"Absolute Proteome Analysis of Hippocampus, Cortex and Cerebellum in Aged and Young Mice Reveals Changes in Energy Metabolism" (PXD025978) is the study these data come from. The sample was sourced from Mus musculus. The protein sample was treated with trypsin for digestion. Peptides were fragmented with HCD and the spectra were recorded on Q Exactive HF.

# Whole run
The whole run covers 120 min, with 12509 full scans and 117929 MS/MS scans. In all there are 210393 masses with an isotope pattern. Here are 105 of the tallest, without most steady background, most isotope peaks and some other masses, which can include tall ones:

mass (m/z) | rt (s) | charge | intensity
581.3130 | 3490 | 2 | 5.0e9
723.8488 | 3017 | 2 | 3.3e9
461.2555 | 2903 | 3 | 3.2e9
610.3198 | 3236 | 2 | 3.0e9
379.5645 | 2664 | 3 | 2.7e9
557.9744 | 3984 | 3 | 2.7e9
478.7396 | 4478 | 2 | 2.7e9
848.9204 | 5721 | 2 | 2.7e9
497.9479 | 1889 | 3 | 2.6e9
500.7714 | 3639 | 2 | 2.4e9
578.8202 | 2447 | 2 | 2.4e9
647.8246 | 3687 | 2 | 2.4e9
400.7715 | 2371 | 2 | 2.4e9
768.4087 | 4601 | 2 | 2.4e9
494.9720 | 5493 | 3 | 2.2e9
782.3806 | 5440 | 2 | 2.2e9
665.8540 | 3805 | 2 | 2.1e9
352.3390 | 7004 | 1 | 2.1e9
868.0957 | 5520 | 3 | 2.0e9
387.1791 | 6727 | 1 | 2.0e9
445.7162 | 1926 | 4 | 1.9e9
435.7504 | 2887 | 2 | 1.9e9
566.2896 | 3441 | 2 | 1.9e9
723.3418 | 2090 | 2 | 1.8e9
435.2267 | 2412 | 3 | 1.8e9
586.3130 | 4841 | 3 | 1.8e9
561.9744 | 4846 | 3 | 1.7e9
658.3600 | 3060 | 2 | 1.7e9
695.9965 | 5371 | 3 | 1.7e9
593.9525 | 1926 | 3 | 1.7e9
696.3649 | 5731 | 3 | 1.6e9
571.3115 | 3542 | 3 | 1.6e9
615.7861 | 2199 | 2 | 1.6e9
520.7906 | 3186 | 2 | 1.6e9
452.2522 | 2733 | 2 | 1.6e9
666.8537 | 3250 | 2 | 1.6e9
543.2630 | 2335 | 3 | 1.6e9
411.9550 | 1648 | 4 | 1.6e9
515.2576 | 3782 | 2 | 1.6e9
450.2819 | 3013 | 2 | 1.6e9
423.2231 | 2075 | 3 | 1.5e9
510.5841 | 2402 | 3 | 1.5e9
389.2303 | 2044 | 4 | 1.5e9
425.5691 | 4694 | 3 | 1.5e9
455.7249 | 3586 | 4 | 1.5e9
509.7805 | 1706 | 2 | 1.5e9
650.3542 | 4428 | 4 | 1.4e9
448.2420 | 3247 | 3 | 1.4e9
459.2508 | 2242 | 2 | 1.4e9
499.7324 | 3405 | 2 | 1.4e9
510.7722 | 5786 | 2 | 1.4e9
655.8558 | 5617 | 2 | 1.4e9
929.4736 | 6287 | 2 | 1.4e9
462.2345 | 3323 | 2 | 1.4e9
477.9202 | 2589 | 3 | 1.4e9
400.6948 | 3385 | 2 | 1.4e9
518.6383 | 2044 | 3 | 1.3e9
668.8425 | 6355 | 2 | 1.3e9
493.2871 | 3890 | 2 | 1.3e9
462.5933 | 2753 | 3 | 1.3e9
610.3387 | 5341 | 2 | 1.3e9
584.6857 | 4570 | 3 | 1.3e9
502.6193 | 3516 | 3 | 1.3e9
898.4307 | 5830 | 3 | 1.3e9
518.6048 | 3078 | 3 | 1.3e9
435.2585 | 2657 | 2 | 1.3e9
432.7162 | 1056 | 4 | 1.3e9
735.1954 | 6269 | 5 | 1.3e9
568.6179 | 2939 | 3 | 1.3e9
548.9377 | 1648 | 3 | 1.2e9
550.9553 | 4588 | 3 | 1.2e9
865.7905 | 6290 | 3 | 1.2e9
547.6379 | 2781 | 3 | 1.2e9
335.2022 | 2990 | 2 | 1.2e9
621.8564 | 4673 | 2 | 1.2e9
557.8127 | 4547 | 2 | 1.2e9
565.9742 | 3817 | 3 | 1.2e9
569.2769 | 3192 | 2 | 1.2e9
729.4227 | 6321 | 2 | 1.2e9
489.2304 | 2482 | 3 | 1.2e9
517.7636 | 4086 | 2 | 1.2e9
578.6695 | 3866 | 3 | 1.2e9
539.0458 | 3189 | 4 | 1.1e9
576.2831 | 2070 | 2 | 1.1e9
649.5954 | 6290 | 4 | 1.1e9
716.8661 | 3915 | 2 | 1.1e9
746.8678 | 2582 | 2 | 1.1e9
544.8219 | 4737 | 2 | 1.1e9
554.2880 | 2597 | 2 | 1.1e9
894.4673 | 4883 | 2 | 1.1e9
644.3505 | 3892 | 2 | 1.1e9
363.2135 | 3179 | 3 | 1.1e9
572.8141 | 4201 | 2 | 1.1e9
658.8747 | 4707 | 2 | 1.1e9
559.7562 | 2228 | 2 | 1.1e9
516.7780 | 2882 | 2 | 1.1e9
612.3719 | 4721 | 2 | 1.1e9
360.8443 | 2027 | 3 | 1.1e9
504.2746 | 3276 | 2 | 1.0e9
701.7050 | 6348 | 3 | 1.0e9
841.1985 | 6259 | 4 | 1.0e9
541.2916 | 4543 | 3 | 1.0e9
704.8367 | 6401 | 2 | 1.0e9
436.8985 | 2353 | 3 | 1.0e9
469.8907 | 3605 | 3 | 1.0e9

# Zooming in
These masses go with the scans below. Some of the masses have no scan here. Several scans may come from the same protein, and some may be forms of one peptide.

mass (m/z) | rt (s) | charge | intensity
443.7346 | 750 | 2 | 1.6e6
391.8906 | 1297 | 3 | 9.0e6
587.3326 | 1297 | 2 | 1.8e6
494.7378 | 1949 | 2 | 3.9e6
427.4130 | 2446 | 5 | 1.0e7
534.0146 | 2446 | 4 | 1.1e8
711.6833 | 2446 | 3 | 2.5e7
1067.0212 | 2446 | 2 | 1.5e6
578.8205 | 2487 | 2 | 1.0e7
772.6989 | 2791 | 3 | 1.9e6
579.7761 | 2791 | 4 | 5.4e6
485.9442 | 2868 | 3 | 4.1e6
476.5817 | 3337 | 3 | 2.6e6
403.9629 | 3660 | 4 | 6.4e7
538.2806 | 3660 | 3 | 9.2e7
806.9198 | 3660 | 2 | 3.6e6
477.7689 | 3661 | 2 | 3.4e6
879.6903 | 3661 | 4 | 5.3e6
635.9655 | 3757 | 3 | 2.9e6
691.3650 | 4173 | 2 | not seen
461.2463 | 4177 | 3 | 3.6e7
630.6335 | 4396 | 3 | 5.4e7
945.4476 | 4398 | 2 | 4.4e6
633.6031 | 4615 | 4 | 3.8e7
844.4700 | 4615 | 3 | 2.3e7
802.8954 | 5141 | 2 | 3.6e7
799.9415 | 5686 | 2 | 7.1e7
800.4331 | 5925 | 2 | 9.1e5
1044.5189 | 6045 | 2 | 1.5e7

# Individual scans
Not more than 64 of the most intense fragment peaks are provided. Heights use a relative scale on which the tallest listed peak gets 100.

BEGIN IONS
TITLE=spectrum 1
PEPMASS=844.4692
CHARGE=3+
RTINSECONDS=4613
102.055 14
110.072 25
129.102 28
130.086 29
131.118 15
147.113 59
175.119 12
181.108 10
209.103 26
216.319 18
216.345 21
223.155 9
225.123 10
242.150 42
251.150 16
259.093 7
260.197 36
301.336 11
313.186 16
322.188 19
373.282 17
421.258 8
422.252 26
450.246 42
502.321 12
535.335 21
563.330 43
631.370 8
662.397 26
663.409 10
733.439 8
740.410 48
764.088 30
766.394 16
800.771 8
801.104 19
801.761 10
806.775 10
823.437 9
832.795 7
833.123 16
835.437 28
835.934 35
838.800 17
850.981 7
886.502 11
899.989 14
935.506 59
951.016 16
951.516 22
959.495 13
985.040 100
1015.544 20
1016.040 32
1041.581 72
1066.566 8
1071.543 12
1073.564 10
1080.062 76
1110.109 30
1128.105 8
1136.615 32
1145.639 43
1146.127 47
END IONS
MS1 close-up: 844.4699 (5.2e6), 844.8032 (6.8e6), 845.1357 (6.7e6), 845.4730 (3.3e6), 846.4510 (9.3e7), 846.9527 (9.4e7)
Suggested sequence: LQAHLVAQTNLLRNQAEEELIK
ID confidence: 99%
Also possible: none close
Protein: Myc box-dependent-interacting protein 1 (Bin1, O08539)
Identified fragments: 102.055: imm. E | 110.072: imm. H | 129.102: y1-H2O | 130.086: y1-NH3 | 147.113: y1 | 181.108: internal-AH-CO | 209.103: internal-AH | 223.155: internal-HL-CO | 225.123: b2-NH3 | 242.150: b2 | 251.150: internal-HL | 259.093: internal-EE | 260.197: y2 | 313.186: b3 | 322.188: internal-AHL | 373.282: y3 | 421.258: internal-AHLV | 422.252: a4 | 450.246: b4 | 502.321: y4 | 535.335: a5 | 563.330: b5 | 631.370: y5 | 662.397: b6 | 733.439: b7 | 740.410: y19 3+ | 764.088: y20 3+ | 806.775: y21 3+ | 838.800: prec-NH3 3+ | 850.981: b15 2+ | 886.502: b16 2+ | 899.989: y15 2+ | 935.506: y16 2+ | 951.016: b17 2+ | 951.516: b17 2+ isotope | 959.495: y8 | 985.040: y17 2+ | 1015.544: b18 2+ | 1016.040: b18 2+ isotope | 1041.581: y18 2+ | 1071.543: b19-NH3 2+ | 1080.062: b19 2+ | 1110.109: y19 2+ | 1128.105: b20-NH3 2+ | 1136.615: b20 2+ | 1145.639: y20 2+

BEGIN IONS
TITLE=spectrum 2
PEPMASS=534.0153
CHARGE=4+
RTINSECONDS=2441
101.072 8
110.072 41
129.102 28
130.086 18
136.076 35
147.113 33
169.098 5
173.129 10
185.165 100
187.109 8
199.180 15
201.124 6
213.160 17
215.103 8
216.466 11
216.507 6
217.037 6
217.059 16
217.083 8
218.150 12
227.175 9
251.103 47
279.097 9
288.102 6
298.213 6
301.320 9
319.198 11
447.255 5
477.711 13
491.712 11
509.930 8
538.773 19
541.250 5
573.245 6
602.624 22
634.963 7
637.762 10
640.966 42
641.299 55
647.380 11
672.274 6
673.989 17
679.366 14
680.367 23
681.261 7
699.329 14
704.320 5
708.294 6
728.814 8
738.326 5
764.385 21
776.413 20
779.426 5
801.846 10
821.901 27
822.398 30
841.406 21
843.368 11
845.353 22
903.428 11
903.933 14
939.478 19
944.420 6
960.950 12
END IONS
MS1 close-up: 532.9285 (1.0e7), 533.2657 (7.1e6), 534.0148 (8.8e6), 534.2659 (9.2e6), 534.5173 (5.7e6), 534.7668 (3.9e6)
Suggested sequence: LVDYDSARHHYESLQTAK
ID confidence: 99%
Also possible: none close
Protein: Myc box-dependent-interacting protein 1 (Bin1, O08539)
Identified fragments: 101.072: imm. Q | 110.072: imm. H | 129.102: y1-H2O | 130.086: y1-NH3 | 136.076: imm. Y | 147.113: y1 | 185.165: a2 | 187.109: internal-VD-CO | 201.124: y2-NH3 | 213.160: b2 | 215.103: internal-VD | 217.083: internal-ES | 218.150: y2 | 251.103: internal-DY-CO | 279.097: internal-DY | 319.198: y3 | 447.255: y4 | 509.930: y13 3+ | 538.773: y9 2+ | 602.624: y15 3+ | 640.966: y16 3+ | 641.299: y16 3+ isotope | 673.989: y17 3+ | 764.385: y13 2+ | 776.413: y7 | 821.901: y14 2+ | 822.398: y14 2+ isotope | 903.428: y15 2+ | 903.933: y15 2+ isotope | 939.478: y8 | 960.950: y16 2+

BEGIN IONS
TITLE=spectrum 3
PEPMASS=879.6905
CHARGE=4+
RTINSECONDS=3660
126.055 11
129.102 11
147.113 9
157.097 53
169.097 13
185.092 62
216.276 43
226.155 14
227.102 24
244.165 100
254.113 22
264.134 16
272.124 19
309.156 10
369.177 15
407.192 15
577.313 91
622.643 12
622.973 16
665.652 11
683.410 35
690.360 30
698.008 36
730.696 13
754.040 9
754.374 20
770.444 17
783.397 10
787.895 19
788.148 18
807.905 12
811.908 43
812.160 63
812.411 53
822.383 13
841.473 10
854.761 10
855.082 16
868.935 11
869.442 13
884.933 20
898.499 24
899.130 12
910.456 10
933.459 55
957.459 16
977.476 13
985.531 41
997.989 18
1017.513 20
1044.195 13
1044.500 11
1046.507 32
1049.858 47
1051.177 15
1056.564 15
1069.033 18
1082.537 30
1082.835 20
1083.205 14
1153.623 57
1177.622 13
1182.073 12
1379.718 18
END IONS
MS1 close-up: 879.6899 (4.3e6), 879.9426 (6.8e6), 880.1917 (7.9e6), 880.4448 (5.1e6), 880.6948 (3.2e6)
Suggested sequence: SPSPPPDGSPAATPEIRVNHEPEPASGASPGATIPK
ID confidence: 90%
Also possible: none close
Protein: Myc box-dependent-interacting protein 1 (Bin1, O08539)
Identified fragments: 129.102: y1-H2O | 147.113: y1 | 157.097: a2 | 169.097: internal-PA | 185.092: b2 | 226.155: y2-H2O | 227.102: internal-PE | 244.165: y2 | 254.113: b3-H2O | 272.124: b3 | 369.177: b4 | 407.192: internal-PPPD | 577.313: y13 2+ | 683.410: y7 | 690.360: y15 2+ | 770.444: y8 | 811.908: y33 4+ | 812.160: y33 4+ isotope | 812.411: y33 4+ 2nd isotope | 841.473: y9 | 898.499: y10 | 977.476: b30 3+ | 985.531: y11 | 1017.513: y31 3+ | 1049.858: y32 3+ | 1056.564: y12 | 1153.623: y13 | 1182.073: b23 2+ | 1379.718: y15

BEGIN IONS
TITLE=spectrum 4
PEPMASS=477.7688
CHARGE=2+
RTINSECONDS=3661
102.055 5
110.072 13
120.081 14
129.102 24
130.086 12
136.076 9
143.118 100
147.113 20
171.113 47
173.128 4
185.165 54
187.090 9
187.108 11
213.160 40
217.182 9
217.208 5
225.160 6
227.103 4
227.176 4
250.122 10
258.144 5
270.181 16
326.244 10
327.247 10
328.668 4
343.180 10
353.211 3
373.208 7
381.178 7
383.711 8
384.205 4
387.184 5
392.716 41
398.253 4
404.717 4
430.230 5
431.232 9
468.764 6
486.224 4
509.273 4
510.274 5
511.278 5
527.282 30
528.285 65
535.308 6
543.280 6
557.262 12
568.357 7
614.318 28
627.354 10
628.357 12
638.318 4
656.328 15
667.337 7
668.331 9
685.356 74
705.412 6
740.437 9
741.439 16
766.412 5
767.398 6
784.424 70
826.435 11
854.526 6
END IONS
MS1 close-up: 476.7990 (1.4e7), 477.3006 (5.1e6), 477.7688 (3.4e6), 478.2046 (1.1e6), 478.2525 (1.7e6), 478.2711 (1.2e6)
Suggested sequence: GIVAARHCK
ID confidence: 99%
Also possible: none close
Protein: Cytosolic acyl coenzyme A thioester hydrolase (Acot7, Q91V12)
Identified fragments: 110.072: imm. H | 129.102: y1-H2O | 130.086: y1-NH3 | 143.118: a2 | 147.113: y1 | 171.113: b2 | 185.165: internal-IV-CO | 213.160: internal-IV | 250.122: y2 | 270.181: b3 | 343.180: y6 2+ | 353.211: b7 2+ | 384.205: y7-NH3 2+ | 387.184: y3 | 392.716: y7 2+ | 398.253: internal-VAAR | 404.717: b8 2+ | 468.764: prec-H2O 2+ | 543.280: y4 | 568.357: b6 | 614.318: y5 | 668.331: y6-NH3 | 685.356: y6 | 705.412: b7 | 767.398: y7-NH3 | 784.424: y7

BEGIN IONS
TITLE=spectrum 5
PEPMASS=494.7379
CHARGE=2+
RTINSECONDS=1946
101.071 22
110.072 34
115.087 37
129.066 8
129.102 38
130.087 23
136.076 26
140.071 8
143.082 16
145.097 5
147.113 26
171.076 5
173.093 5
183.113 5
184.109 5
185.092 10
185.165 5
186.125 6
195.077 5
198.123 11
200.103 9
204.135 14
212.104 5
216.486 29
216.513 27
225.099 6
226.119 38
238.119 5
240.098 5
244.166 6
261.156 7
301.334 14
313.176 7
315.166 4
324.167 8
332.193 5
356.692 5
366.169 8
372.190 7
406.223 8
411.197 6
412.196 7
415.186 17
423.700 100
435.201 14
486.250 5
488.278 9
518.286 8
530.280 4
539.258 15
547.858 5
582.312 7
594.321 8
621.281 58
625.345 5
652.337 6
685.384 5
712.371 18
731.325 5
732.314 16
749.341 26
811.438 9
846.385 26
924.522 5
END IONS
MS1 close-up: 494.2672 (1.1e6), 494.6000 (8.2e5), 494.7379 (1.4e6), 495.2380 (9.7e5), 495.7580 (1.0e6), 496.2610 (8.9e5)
Suggested sequence: AAPQWCQGK
ID confidence: 99%
Also possible: none close
Protein: Myc box-dependent-interacting protein 1 (Bin1, O08539)
Identified fragments: 101.071: imm. Q | 115.087: a2 | 129.102: y1-H2O | 130.087: y1-NH3 | 143.082: b2 | 147.113: y1 | 186.125: y2-H2O | 198.123: internal-PQ-CO | 204.135: y2 | 226.119: internal-PQ | 315.166: y3-NH3 | 332.193: y3 | 412.196: internal-PQW | 415.186: y7-NH3 2+ | 423.700: y7 2+ | 435.201: y4 | 621.281: y5 | 732.314: y6-NH3 | 749.341: y6 | 846.385: y7
Further peaks fit a co-eluting peptide: QTAQQIVSHVQNK (3+, m/z 494.27): 261.156: y2 | 625.345: y5 | 712.371: y6 | 811.438: y7 | 924.522: y8

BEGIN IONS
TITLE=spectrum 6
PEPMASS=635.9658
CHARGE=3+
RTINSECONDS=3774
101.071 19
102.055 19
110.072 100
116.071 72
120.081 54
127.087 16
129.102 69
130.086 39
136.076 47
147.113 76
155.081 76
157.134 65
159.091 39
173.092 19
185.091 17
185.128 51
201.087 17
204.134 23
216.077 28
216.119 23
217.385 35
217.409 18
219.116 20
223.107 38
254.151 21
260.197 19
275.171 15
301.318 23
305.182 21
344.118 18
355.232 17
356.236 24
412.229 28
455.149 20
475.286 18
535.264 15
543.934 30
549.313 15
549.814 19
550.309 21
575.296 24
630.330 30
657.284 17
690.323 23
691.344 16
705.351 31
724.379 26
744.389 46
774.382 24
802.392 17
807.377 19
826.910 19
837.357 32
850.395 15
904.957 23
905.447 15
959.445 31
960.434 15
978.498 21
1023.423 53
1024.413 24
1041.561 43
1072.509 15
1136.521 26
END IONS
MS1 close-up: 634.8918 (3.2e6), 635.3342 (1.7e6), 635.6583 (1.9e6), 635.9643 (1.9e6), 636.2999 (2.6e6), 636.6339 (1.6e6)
Suggested sequence: IAENNDLLWM[+15.9949]DYHQK
ID confidence: 99%
Also possible: none close
Protein: Myc box-dependent-interacting protein 1 (Bin1, O08539)
Identified fragments: 101.071: imm. Q | 102.055: imm. E | 110.072: imm. H | 129.102: y1-H2O | 130.086: y1-NH3 | 136.076: imm. Y | 147.113: y1 | 157.134: a2 | 159.091: imm. W | 185.128: b2 | 275.171: y2 | 344.118: internal-NND | 412.229: y3 | 575.296: y4 | 657.284: b6 | 690.323: y5 | 837.357: y6 | 1023.423: y7 | 1136.521: y8

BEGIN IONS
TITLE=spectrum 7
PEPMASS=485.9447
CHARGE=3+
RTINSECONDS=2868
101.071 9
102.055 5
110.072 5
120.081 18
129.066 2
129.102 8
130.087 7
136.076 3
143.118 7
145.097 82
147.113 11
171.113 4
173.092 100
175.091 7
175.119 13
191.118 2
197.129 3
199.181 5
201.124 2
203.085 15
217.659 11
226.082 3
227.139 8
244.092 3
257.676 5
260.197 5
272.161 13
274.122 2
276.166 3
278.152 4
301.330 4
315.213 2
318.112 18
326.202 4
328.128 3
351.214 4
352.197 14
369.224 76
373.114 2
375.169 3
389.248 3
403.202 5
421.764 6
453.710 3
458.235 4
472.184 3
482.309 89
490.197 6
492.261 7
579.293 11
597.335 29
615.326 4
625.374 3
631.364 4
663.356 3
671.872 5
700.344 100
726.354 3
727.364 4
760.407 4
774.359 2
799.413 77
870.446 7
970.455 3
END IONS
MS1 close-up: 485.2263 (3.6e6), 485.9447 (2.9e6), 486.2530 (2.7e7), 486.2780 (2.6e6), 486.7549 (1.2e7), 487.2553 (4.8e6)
Against scan 1, the neutral mass is about 1075.57 Da lighter. Shared peaks include scan 1's y1, y2 and y5.
Suggested sequence: LLRNQAEEELIK
ID confidence: 90%
Also possible: none close
Protein: Myc box-dependent-interacting protein 1 (Bin1, O08539)
Identified fragments: 101.071: imm. Q | 102.055: imm. E | 129.102: y1-H2O | 130.087: y1-NH3 | 147.113: y1 | 199.181: a2 | 260.197: y2 | 615.326: y10 2+ | 625.374: b5 | 631.364: y5 | 663.356: y11-NH3 2+ | 671.872: y11 2+ | 760.407: y6

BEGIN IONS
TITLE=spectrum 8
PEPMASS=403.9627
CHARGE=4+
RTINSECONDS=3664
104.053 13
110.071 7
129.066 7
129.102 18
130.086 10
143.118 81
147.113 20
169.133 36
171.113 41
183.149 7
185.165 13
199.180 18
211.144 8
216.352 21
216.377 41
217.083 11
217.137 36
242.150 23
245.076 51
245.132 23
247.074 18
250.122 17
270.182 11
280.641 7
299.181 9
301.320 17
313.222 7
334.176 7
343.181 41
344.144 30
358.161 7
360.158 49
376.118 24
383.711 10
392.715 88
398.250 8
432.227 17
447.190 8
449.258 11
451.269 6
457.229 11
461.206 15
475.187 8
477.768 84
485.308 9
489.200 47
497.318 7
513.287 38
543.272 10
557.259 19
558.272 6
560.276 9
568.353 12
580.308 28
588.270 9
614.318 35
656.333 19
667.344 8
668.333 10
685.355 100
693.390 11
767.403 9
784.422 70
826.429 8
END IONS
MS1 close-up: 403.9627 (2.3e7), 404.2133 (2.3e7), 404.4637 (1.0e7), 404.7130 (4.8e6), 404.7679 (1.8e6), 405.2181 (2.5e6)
Relative to scan 4, this peptide measures about 658.30 Da heavier. The two peak together, so the shorter may have broken off the longer in the ion source. The peaks in common include that scan's y1, y2, y5, y6, y6 2+, y7 and y7 2+.
Suggested sequence: LMDEVAGIVAARHCK
ID confidence: 99%
Also possible: none close
Protein: Cytosolic acyl coenzyme A thioester hydrolase (Acot7, Q91V12)
Identified fragments: 104.053: imm. M | 110.071: imm. H | 129.066: internal-AG | 129.102: y1-H2O | 130.086: y1-NH3 | 143.118: internal-VA-CO | 147.113: y1 | 171.113: internal-VA | 217.083: internal-DE-CO | 217.137: a2 | 242.150: internal-AGI | 245.076: internal-DE | 245.132: b2 | 247.074: internal-MD | 250.122: y2 | 270.182: internal-GIV | 299.181: internal-AAR | 343.181: y6 2+ | 344.144: internal-DEV | 360.158: b3 | 376.118: internal-MDE | 392.715: y7 2+ | 398.250: internal-VAAR | 449.258: y8 2+ | 461.206: a4 | 475.187: internal-MDEV | 477.768: y9 2+ | 489.200: b4 | 513.287: y10 2+ | 560.276: a5 | 588.270: b5 | 614.318: y5 | 668.333: y6-NH3 | 685.355: y6 | 767.403: y7-NH3 | 784.422: y7

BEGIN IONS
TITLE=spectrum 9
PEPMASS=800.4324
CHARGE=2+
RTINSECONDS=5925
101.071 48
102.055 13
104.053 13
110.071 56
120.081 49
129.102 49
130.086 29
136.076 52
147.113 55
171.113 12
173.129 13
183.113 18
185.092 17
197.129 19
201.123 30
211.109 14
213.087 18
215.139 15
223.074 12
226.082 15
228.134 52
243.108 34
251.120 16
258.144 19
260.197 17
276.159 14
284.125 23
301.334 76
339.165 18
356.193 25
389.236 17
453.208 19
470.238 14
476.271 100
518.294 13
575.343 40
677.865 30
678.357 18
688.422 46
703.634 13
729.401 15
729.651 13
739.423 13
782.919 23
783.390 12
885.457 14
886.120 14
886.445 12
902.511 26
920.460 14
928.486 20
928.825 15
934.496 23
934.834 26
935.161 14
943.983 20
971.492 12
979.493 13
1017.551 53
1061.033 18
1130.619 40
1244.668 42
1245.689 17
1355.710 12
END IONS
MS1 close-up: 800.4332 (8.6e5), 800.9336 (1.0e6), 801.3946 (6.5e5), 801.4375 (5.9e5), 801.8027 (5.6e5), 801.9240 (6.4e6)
Suggested sequence: LNQNLN[+0.9840]DVLVSLEK
ID confidence: 99%
Also possible: none close
Protein: Myc box-dependent-interacting protein 1 (Bin1, O08539)
Identified fragments: 101.071: imm. Q | 102.055: imm. E | 129.102: y1-H2O | 130.086: y1-NH3 | 147.113: y1 | 173.129: internal-SL-CO | 183.113: internal-SL-H2O | 201.123: internal-SL | 211.109: b2-NH3 | 228.134: b2 | 243.108: internal-NQ | 258.144: y2-H2O | 276.159: y2 | 339.165: b3-NH3 | 356.193: b3 | 389.236: y3 | 453.208: b4-NH3 | 470.238: b4 | 476.271: y4 | 575.343: y5 | 677.865: y12-H2O 2+ | 678.357: y12-NH3 2+ | 688.422: y6 | 902.511: y8 | 1017.551: y9 | 1130.619: y10 | 1244.668: y11 | 1355.710: y12-NH3

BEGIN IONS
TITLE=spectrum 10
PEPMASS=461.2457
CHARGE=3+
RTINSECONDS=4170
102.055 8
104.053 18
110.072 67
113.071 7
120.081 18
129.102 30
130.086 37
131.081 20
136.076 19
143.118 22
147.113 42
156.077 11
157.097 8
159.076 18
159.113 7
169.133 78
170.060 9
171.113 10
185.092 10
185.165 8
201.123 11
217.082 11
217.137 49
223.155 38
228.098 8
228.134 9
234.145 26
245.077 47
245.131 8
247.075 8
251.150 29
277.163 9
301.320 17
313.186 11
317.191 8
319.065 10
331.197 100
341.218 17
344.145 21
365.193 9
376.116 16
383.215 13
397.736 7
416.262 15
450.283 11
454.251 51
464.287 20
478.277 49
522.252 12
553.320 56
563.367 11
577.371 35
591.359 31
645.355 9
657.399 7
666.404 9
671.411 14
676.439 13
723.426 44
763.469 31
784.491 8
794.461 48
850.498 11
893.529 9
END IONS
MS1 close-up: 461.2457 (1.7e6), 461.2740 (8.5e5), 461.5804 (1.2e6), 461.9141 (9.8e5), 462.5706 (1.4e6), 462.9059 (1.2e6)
Compared with scan 8, the neutral mass is about 231.11 Da lighter. Recurring here: scan 8's b2. Moved by the same mass, divided by the ion's charge: scan 8's y5 to 383.215 (y3 here), y6 to 454.251 (y4 here), y7 to 553.320 (y5 here), y7 2+ to 277.163 (y5 2+ here), y10 2+ to 397.736 (y8 2+ here).
Suggested sequence: LMDEVAGIVAARH
ID confidence: 99%
Also possible: none close
Protein: Cytosolic acyl coenzyme A thioester hydrolase (Acot7, Q91V12)
Identified fragments: 102.055: imm. E | 104.053: imm. M | 110.072: imm. H | 156.077: y1 | 217.137: a2 | 228.134: internal-VAG | 245.131: b2 | 277.163: y5 2+ | 341.218: internal-VAGI | 344.145: internal-DEV | 376.116: internal-MDE | 383.215: y3 | 397.736: y8 2+ | 454.251: y4 | 553.320: y5 | 666.404: y6 | 723.426: y7 | 794.461: y8 | 893.529: y9

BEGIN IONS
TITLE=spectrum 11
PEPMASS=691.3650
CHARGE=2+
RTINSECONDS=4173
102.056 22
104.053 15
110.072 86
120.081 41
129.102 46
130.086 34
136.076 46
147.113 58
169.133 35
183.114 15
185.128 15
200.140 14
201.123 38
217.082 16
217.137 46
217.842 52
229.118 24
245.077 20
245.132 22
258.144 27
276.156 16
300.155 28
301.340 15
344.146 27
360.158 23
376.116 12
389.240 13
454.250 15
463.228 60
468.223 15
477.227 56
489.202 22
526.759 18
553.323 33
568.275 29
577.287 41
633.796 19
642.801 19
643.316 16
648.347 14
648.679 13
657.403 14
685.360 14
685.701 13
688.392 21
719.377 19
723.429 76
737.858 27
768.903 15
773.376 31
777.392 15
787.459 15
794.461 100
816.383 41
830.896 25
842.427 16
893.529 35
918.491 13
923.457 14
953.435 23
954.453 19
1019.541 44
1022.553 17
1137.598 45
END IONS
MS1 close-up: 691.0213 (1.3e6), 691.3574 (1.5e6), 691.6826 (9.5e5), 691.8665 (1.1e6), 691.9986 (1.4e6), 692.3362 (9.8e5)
Same neutral mass as scan 10, in a different charge state and at about the same time. Shared peaks include that scan's b2, y4, y5, y7, y8 and y9.
Suggested sequence: LMDEVAGIVAARH
ID confidence: 99%
Also possible: none close
Protein: Cytosolic acyl coenzyme A thioester hydrolase (Acot7, Q91V12)
Identified fragments: 102.056: imm. E | 104.053: imm. M | 110.072: imm. H | 217.137: a2 | 245.132: b2 | 300.155: internal-EVA | 344.146: internal-DEV | 360.158: b3 | 376.116: internal-MDE | 454.250: y4 | 489.202: b4 | 553.323: y5 | 723.429: y7 | 794.461: y8 | 893.529: y9 | 1137.598: y11

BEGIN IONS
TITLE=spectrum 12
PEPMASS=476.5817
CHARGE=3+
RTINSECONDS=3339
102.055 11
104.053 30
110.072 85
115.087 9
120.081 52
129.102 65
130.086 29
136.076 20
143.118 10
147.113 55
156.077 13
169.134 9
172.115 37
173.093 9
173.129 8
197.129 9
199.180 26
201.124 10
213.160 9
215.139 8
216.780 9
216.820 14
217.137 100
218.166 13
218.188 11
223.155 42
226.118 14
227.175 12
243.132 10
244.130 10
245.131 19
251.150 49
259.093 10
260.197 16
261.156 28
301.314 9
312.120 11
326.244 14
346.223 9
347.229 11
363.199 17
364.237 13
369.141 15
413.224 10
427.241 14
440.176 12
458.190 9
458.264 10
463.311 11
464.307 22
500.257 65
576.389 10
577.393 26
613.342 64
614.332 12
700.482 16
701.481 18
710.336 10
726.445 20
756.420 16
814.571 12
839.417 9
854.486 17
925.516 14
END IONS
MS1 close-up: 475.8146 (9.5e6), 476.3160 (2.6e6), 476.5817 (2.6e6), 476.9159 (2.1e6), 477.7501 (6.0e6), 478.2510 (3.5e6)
Suggested sequence: MIEEAGAIISTRH
ID confidence: 99%
Also possible: none close
Protein: Cytosolic acyl coenzyme A thioester hydrolase (Acot7, Q91V12)
Identified fragments: 102.055: imm. E | 104.053: imm. M | 110.072: imm. H | 156.077: y1 | 217.137: a2 | 245.131: b2 | 413.224: y3 | 500.257: y4 | 613.342: y5 | 854.486: y8 | 925.516: y9

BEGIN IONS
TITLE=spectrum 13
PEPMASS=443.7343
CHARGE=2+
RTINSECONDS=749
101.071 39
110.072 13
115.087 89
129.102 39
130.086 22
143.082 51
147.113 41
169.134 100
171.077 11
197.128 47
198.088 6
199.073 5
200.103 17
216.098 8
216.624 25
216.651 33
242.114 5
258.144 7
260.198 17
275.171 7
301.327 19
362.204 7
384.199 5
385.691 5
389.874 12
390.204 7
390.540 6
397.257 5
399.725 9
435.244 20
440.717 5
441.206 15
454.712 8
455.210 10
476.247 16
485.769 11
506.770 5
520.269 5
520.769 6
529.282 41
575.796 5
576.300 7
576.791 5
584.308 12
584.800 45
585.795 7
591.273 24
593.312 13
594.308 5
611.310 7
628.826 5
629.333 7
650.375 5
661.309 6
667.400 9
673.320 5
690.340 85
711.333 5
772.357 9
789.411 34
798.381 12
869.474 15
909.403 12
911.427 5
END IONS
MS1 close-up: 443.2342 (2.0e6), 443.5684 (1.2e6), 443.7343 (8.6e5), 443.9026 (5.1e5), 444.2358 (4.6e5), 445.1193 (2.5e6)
Suggested sequence: PVVDNSQK
ID confidence: 99%
Also possible: none close
Protein: Cytosolic acyl coenzyme A thioester hydrolase (Acot7, Q91V12)
Identified fragments: 101.071: imm. Q | 129.102: y1-H2O | 130.086: y1-NH3 | 147.113: y1 | 169.134: a2 | 197.128: b2 | 258.144: y2-NH3 | 275.171: y2 | 362.204: y3 | 476.247: y4 | 591.273: y5 | 673.320: y6-NH3 | 690.340: y6 | 789.411: y7

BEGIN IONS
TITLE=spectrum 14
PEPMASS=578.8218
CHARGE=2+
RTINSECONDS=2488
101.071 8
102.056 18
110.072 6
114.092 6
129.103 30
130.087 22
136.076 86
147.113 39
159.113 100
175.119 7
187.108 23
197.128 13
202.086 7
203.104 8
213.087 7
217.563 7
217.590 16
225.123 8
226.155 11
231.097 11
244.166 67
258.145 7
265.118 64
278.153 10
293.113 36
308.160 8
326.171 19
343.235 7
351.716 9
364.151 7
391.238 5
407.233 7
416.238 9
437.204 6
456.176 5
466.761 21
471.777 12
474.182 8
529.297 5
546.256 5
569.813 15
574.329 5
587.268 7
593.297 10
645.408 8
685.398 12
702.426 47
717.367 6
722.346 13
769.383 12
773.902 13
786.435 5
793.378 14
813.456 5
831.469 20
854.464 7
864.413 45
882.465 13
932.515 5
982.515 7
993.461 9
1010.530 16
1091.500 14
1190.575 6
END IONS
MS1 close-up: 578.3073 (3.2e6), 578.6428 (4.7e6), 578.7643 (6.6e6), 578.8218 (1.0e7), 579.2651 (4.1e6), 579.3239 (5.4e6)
Suggested sequence: [-17.0265]-QLTEGTRLQK
ID confidence: 99%
Also possible: none close
Protein: Myc box-dependent-interacting protein 1 (Bin1, O08539)
Identified fragments: 101.071: imm. Q | 102.056: imm. E | 129.103: y1-H2O | 130.087: y1-NH3 | 147.113: y1 | 197.128: a2 | 225.123: b2 | 258.145: y2-NH3 | 308.160: b3-H2O | 326.171: b3 | 351.716: y6 2+ | 407.233: y7-H2O 2+ | 416.238: y7 2+ | 437.204: b4-H2O | 466.761: y8 2+ | 569.813: prec-H2O 2+ | 645.408: y5 | 685.398: y6-NH3 | 702.426: y6 | 769.383: b7 | 813.456: y7-H2O | 831.469: y7 | 882.465: b8 | 932.515: y8 | 1010.530: b9

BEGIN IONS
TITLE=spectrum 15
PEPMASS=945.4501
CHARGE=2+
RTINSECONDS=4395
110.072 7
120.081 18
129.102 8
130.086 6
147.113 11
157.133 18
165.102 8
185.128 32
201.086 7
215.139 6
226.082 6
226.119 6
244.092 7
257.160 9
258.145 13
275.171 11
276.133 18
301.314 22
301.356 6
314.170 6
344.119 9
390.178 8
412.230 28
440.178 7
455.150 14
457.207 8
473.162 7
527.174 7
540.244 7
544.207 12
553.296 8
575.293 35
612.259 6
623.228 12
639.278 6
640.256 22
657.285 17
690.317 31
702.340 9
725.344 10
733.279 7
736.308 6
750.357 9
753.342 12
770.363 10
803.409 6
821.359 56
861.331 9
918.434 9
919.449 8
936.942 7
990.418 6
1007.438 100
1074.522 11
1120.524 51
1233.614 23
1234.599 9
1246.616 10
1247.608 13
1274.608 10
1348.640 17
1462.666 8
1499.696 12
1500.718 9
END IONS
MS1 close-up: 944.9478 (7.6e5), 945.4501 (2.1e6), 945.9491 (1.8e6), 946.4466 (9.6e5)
Against scan 6, this peptide measures about 15.99 Da lighter. The peaks in common include scan 6's b2, b6, y1, y2, y3, y4 and y5. Shifted by that mass: scan 6's y6 to 821.359, y7 to 1007.438, y8 to 1120.524.
Suggested sequence: IAENNDLLWMDYHQK
ID confidence: 99%
Also possible: none close
Protein: Myc box-dependent-interacting protein 1 (Bin1, O08539)
Identified fragments: 110.072: imm. H | 129.102: y1-H2O | 130.086: y1-NH3 | 147.113: y1 | 157.133: a2 | 185.128: b2 | 201.086: internal-AE | 226.082: internal-EN-H2O | 244.092: internal-EN | 257.160: y2-H2O | 258.145: y2-NH3 | 275.171: y2 | 314.170: b3 | 344.119: internal-NND | 412.230: y3 | 473.162: internal-ENND | 575.293: y4 | 639.278: b6-H2O | 640.256: b6-NH3 | 657.285: b6 | 690.317: y5 | 753.342: b7-NH3 | 770.363: b7 | 821.359: y6 | 990.418: y7-NH3 | 1007.438: y7 | 1120.524: y8 | 1233.614: y9 | 1348.640: y10 | 1462.666: y11

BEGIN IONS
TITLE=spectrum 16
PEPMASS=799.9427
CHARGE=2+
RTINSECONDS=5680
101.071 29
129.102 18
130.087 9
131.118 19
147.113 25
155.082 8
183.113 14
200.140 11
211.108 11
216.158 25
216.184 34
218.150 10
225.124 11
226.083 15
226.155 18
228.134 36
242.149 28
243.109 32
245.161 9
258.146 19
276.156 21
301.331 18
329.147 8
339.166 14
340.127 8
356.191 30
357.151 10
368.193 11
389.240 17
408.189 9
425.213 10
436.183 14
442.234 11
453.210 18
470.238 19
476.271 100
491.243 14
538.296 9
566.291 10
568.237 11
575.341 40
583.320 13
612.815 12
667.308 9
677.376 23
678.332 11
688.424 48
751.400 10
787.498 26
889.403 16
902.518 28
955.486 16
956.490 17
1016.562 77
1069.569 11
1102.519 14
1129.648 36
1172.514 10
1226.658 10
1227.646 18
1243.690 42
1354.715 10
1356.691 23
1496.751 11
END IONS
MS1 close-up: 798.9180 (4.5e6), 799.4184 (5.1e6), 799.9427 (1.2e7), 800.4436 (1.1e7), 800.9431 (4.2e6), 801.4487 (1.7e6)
Compared with scan 9, the neutral mass is about 0.98 Da lighter. Recurring here: scan 9's b4, y1, y2, y3, y4, y5, y6 and y8. Shifted by that mass: that scan's y9 to 1016.562, y10 to 1129.648, y11 to 1243.690.
Suggested sequence: LNQNLNDVLVSLEK
ID confidence: 99%
Also possible: none close
Protein: Myc box-dependent-interacting protein 1 (Bin1, O08539)
Identified fragments: 101.071: imm. Q | 129.102: y1-H2O | 130.087: y1-NH3 | 147.113: y1 | 200.140: a2 | 211.108: b2-NH3 | 228.134: b2 | 243.109: internal-NQ | 258.146: y2-H2O | 276.156: y2 | 329.147: internal-NDV | 339.166: b3-NH3 | 356.191: b3 | 357.151: internal-NQN | 389.240: y3 | 453.210: b4-NH3 | 470.238: b4 | 476.271: y4 | 566.291: b5-NH3 | 575.341: y5 | 583.320: b5 | 677.376: y12-H2O 2+ | 688.424: y6 | 787.498: y7 | 902.518: y8 | 1016.562: y9 | 1129.648: y10 | 1226.658: y11-NH3 | 1243.690: y11 | 1354.715: y12-NH3

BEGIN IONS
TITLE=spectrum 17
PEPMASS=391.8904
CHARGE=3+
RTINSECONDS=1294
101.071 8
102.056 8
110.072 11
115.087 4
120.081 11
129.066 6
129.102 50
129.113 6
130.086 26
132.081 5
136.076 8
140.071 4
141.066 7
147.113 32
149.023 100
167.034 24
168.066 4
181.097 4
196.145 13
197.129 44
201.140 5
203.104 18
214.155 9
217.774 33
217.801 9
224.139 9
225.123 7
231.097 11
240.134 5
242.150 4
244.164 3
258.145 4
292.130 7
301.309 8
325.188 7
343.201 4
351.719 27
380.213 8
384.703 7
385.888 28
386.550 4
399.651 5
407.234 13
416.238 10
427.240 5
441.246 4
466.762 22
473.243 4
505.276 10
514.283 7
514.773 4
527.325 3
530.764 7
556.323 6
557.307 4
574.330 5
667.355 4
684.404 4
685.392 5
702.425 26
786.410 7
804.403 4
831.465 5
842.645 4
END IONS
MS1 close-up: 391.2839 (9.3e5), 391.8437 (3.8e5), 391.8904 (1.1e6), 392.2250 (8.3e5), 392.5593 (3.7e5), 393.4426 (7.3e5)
Against scan 14, the neutral mass is about 17.02 Da heavier. Shared peaks include scan 14's y1, y6, y6 2+, y7, y7 2+ and y8 2+. Moved by the same mass: scan 14's b2 to 242.150, b3 to 343.201, b7 to 786.410.
Suggested sequence: QLTEGTRLQK
ID confidence: 99%
Also possible: none close
Protein: Myc box-dependent-interacting protein 1 (Bin1, O08539)
Identified fragments: 101.071: a1 | 102.056: imm. E | 129.102: y1-H2O | 129.113: imm. R | 130.086: y1-NH3 | 147.113: y1 | 214.155: a2 | 224.139: b2-H2O | 225.123: b2-NH3 | 242.150: b2 | 258.145: y2-NH3 | 325.188: b3-H2O | 343.201: b3 | 351.719: y6 2+ | 384.703: b7-H2O 2+ | 385.888: prec-H2O 3+ | 407.234: y7-H2O 2+ | 416.238: y7 2+ | 441.246: b8-H2O 2+ | 466.762: y8 2+ | 505.276: b9-H2O 2+ | 514.283: b9 2+ | 527.325: y4-NH3 | 685.392: y6-NH3 | 702.425: y6 | 786.410: b7 | 831.465: y7

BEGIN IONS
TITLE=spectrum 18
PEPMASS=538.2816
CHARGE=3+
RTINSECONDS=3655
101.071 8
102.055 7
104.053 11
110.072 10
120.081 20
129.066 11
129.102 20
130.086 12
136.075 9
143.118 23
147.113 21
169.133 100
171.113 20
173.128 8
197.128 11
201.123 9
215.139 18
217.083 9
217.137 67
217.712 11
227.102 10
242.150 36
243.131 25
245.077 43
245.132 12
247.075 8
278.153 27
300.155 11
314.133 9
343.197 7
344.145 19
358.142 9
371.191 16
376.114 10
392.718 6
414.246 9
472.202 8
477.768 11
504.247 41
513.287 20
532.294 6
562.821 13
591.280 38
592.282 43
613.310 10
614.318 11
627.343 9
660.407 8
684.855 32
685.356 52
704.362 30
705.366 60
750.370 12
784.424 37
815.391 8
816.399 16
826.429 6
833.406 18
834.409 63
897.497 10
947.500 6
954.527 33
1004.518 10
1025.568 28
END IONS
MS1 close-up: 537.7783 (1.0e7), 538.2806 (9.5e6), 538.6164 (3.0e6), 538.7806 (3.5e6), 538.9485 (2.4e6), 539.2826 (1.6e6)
The same neutral mass as scan 8, in a different charge state and at about the same time. Recurring here: scan 8's b2, y1, y5, y6, y7, y7 2+, y9 2+ and y10 2+.
Suggested sequence: LMDEVAGIVAARHCK
ID confidence: 99%
Also possible: none close
Protein: Cytosolic acyl coenzyme A thioester hydrolase (Acot7, Q91V12)
Identified fragments: 102.055: imm. E | 104.053: imm. M | 110.072: imm. H | 129.102: y1-H2O | 130.086: y1-NH3 | 147.113: y1 | 217.137: a2 | 245.132: b2 | 300.155: internal-EVA | 344.145: internal-DEV | 376.114: internal-MDE | 392.718: y7 2+ | 477.768: y9 2+ | 513.287: y10 2+ | 562.821: y11 2+ | 614.318: y5 | 627.343: y12 2+ | 684.855: y13 2+ | 685.356: y6 | 750.370: y14 2+ | 784.424: y7 | 954.527: y9 | 1025.568: y10
Further peaks fit a co-eluting peptide: AGLELSPEMK (2+, m/z 537.78): 129.066: b2 | 242.150: b3 | 278.153: y2 | 371.191: b4 | 504.247: y4 | 591.280: y5 | 704.362: y6 | 833.406: y7

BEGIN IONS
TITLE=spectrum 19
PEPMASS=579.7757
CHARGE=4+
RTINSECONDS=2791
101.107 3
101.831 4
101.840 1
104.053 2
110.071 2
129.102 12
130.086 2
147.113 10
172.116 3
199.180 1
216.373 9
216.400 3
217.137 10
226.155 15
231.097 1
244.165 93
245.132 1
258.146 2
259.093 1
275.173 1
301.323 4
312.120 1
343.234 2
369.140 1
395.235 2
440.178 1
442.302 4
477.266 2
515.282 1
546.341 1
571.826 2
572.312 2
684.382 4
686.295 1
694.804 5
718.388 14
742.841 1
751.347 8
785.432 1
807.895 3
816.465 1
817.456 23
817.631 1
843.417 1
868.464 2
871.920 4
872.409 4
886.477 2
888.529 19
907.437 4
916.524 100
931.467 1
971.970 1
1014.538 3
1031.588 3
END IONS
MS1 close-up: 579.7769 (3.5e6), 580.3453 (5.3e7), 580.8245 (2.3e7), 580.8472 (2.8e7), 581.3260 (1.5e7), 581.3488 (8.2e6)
Suggested sequence: MIEEAGAIISTRHCNSQNGER
ID confidence: 90%
Also possible: none close
Protein: Cytosolic acyl coenzyme A thioester hydrolase (Acot7, Q91V12)
Identified fragments: 104.053: imm. M | 110.071: imm. H | 217.137: a2 | 245.132: b2 | 686.295: y12-NH3 2+ | 694.804: y12 2+ | 742.841: y13-NH3 2+ | 751.347: y13 2+ | 807.895: y14 2+ | 843.417: y15 2+ | 871.920: y16 2+ | 907.437: y17 2+ | 971.970: y18 2+

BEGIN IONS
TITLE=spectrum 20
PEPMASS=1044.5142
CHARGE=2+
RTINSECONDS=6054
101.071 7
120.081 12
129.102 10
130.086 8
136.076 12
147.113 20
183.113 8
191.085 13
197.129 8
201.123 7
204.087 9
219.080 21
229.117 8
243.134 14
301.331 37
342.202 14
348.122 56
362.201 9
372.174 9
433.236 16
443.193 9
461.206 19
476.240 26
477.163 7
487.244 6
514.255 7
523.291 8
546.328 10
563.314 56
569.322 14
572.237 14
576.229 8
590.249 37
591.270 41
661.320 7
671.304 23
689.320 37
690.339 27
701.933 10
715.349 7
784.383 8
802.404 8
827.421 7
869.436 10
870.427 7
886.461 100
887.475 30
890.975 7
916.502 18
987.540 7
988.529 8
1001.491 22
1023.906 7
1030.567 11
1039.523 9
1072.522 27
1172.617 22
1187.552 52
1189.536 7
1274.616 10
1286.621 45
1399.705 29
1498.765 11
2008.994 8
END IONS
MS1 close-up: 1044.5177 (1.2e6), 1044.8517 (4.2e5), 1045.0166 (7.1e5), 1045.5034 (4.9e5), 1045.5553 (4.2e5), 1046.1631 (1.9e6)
Against scan 13, this peptide measures about 1201.56 Da heavier. Recurring here: scan 13's y1, y3, y4, y5 and y6.
Suggested sequence: SMEIEVLVDADPVVDNSQK
ID confidence: 99%
Also possible: none close
Protein: Cytosolic acyl coenzyme A thioester hydrolase (Acot7, Q91V12)
Identified fragments: 101.071: imm. Q | 129.102: y1-H2O | 130.086: y1-NH3 | 147.113: y1 | 191.085: a2 | 197.129: internal-PV | 201.123: internal-EV-CO | 219.080: b2 | 229.117: internal-EV | 243.134: internal-EI | 342.202: internal-IEV | 348.122: b3 | 362.201: y3 | 372.174: internal-EIE | 443.193: b4-H2O | 461.206: b4 | 476.240: y4 | 572.237: b5-H2O | 590.249: b5 | 591.270: y5 | 661.320: a6 | 671.304: b6-H2O | 689.320: b6 | 690.339: y6 | 784.383: b7-H2O | 802.404: b7 | 869.436: y8-NH3 | 886.461: y8 | 1001.491: y9 | 1072.522: y10 | 1187.552: y11 | 1286.621: y12 | 1399.705: y13 | 1498.765: y14

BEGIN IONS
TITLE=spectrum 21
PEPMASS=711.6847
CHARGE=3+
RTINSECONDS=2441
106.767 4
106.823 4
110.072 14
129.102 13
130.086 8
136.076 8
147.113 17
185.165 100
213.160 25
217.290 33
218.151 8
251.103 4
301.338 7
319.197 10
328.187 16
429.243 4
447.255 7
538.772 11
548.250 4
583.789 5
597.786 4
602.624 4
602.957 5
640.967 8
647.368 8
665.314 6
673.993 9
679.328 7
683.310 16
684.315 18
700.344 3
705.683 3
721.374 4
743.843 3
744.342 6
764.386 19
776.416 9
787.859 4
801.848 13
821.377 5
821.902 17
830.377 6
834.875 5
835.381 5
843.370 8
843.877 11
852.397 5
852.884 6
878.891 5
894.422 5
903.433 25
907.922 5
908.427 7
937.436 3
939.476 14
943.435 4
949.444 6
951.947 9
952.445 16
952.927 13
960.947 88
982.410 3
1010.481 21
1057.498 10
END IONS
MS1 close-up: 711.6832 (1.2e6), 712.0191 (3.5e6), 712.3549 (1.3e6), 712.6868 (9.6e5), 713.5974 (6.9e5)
Same neutral mass as scan 2, in a different charge state and at about the same time. The peaks in common include scan 2's y9 2+, y13 2+, y14 2+, y15 2+, y15 3+, y16 2+, y16 3+ and y17 3+.
Suggested sequence: LVDYDSARHHYESLQTAK
ID confidence: 99%
Also possible: none close
Protein: Myc box-dependent-interacting protein 1 (Bin1, O08539)
Identified fragments: 110.072: imm. H | 129.102: y1-H2O | 130.086: y1-NH3 | 136.076: imm. Y | 147.113: y1 | 185.165: a2 | 213.160: b2 | 218.151: y2 | 319.197: y3 | 328.187: b3 | 429.243: y4-H2O | 447.255: y4 | 538.772: y9 2+ | 597.786: b10 2+ | 602.624: y15 3+ | 602.957: y15 3+ isotope | 640.967: y16 3+ | 647.368: y6 | 673.993: y17 3+ | 705.683: prec-H2O 3+ | 743.843: b12 2+ | 744.342: b12 2+ isotope | 764.386: y13 2+ | 776.416: y7 | 821.902: y14 2+ | 835.381: b14-NH3 2+ | 894.422: y15-H2O 2+ | 903.433: y15 2+ | 907.922: b15 2+ | 908.427: b15 2+ isotope | 939.476: y8 | 949.444: b16-H2O 2+ | 951.947: y16-H2O 2+ | 952.445: y16-H2O 2+ isotope | 960.947: y16 2+ | 1010.481: y17 2+ | 1057.498: b9

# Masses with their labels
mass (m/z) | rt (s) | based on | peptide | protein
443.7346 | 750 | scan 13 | PVVDNSQK | Acot7
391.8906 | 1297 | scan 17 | QLTEGTRLQK | Bin1
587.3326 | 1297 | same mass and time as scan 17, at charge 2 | QLTEGTRLQK | Bin1
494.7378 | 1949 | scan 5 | AAPQWCQGK | Bin1
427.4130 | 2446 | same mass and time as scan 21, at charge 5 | LVDYDSARHHYESLQTAK | Bin1
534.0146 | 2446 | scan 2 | LVDYDSARHHYESLQTAK | Bin1
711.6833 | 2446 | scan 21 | LVDYDSARHHYESLQTAK | Bin1
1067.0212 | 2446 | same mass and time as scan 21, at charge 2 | LVDYDSARHHYESLQTAK | Bin1
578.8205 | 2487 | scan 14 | [-17.0265]-QLTEGTRLQK | Bin1
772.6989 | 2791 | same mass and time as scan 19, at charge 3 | MIEEAGAIISTRHCNSQNGER | Acot7
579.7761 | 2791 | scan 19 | MIEEAGAIISTRHCNSQNGER | Acot7
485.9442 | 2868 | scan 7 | LLRNQAEEELIK | Bin1
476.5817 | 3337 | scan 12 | MIEEAGAIISTRH | Acot7
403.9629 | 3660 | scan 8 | LMDEVAGIVAARHCK | Acot7
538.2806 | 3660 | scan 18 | LMDEVAGIVAARHCK | Acot7
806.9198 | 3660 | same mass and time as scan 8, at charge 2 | LMDEVAGIVAARHCK | Acot7
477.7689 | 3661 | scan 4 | GIVAARHCK | Acot7
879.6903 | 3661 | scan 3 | SPSPPPDGSPAATPEIRVNHEPEPASGASPGATIPK | Bin1
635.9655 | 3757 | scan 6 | IAENNDLLWM[+15.9949]DYHQK | Bin1
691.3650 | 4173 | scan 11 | LMDEVAGIVAARH | Acot7
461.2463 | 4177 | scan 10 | LMDEVAGIVAARH | Acot7
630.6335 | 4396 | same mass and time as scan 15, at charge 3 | IAENNDLLWMDYHQK | Bin1
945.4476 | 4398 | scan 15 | IAENNDLLWMDYHQK | Bin1
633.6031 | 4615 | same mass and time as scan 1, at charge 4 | LQAHLVAQTNLLRNQAEEELIK | Bin1
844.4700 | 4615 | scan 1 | LQAHLVAQTNLLRNQAEEELIK | Bin1
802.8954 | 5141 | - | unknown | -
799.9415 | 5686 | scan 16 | LNQNLNDVLVSLEK | Bin1
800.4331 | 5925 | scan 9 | LNQNLN[+0.9840]DVLVSLEK | Bin1
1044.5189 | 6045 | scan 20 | SMEIEVLVDADPVVDNSQK | Acot7

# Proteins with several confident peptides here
- Scans 1, 2, 3, 5, 6, 7, 9, 14, 15, 16, 17 and 21: 8 peptides of Myc box-dependent-interacting protein 1 (Bin1, O08539). These scans cover residues 54-63, 103-117, 147-164, 181-211, 259-272 and 296-331 of its 588 residues.
- Scans 4, 8, 10, 11, 12, 13, 18, 19 and 20: 7 peptides of Cytosolic acyl coenzyme A thioester hydrolase (Acot7, Q91V12). These scans cover residues 80-100, 254-268 and 304-322 of its 381 residues.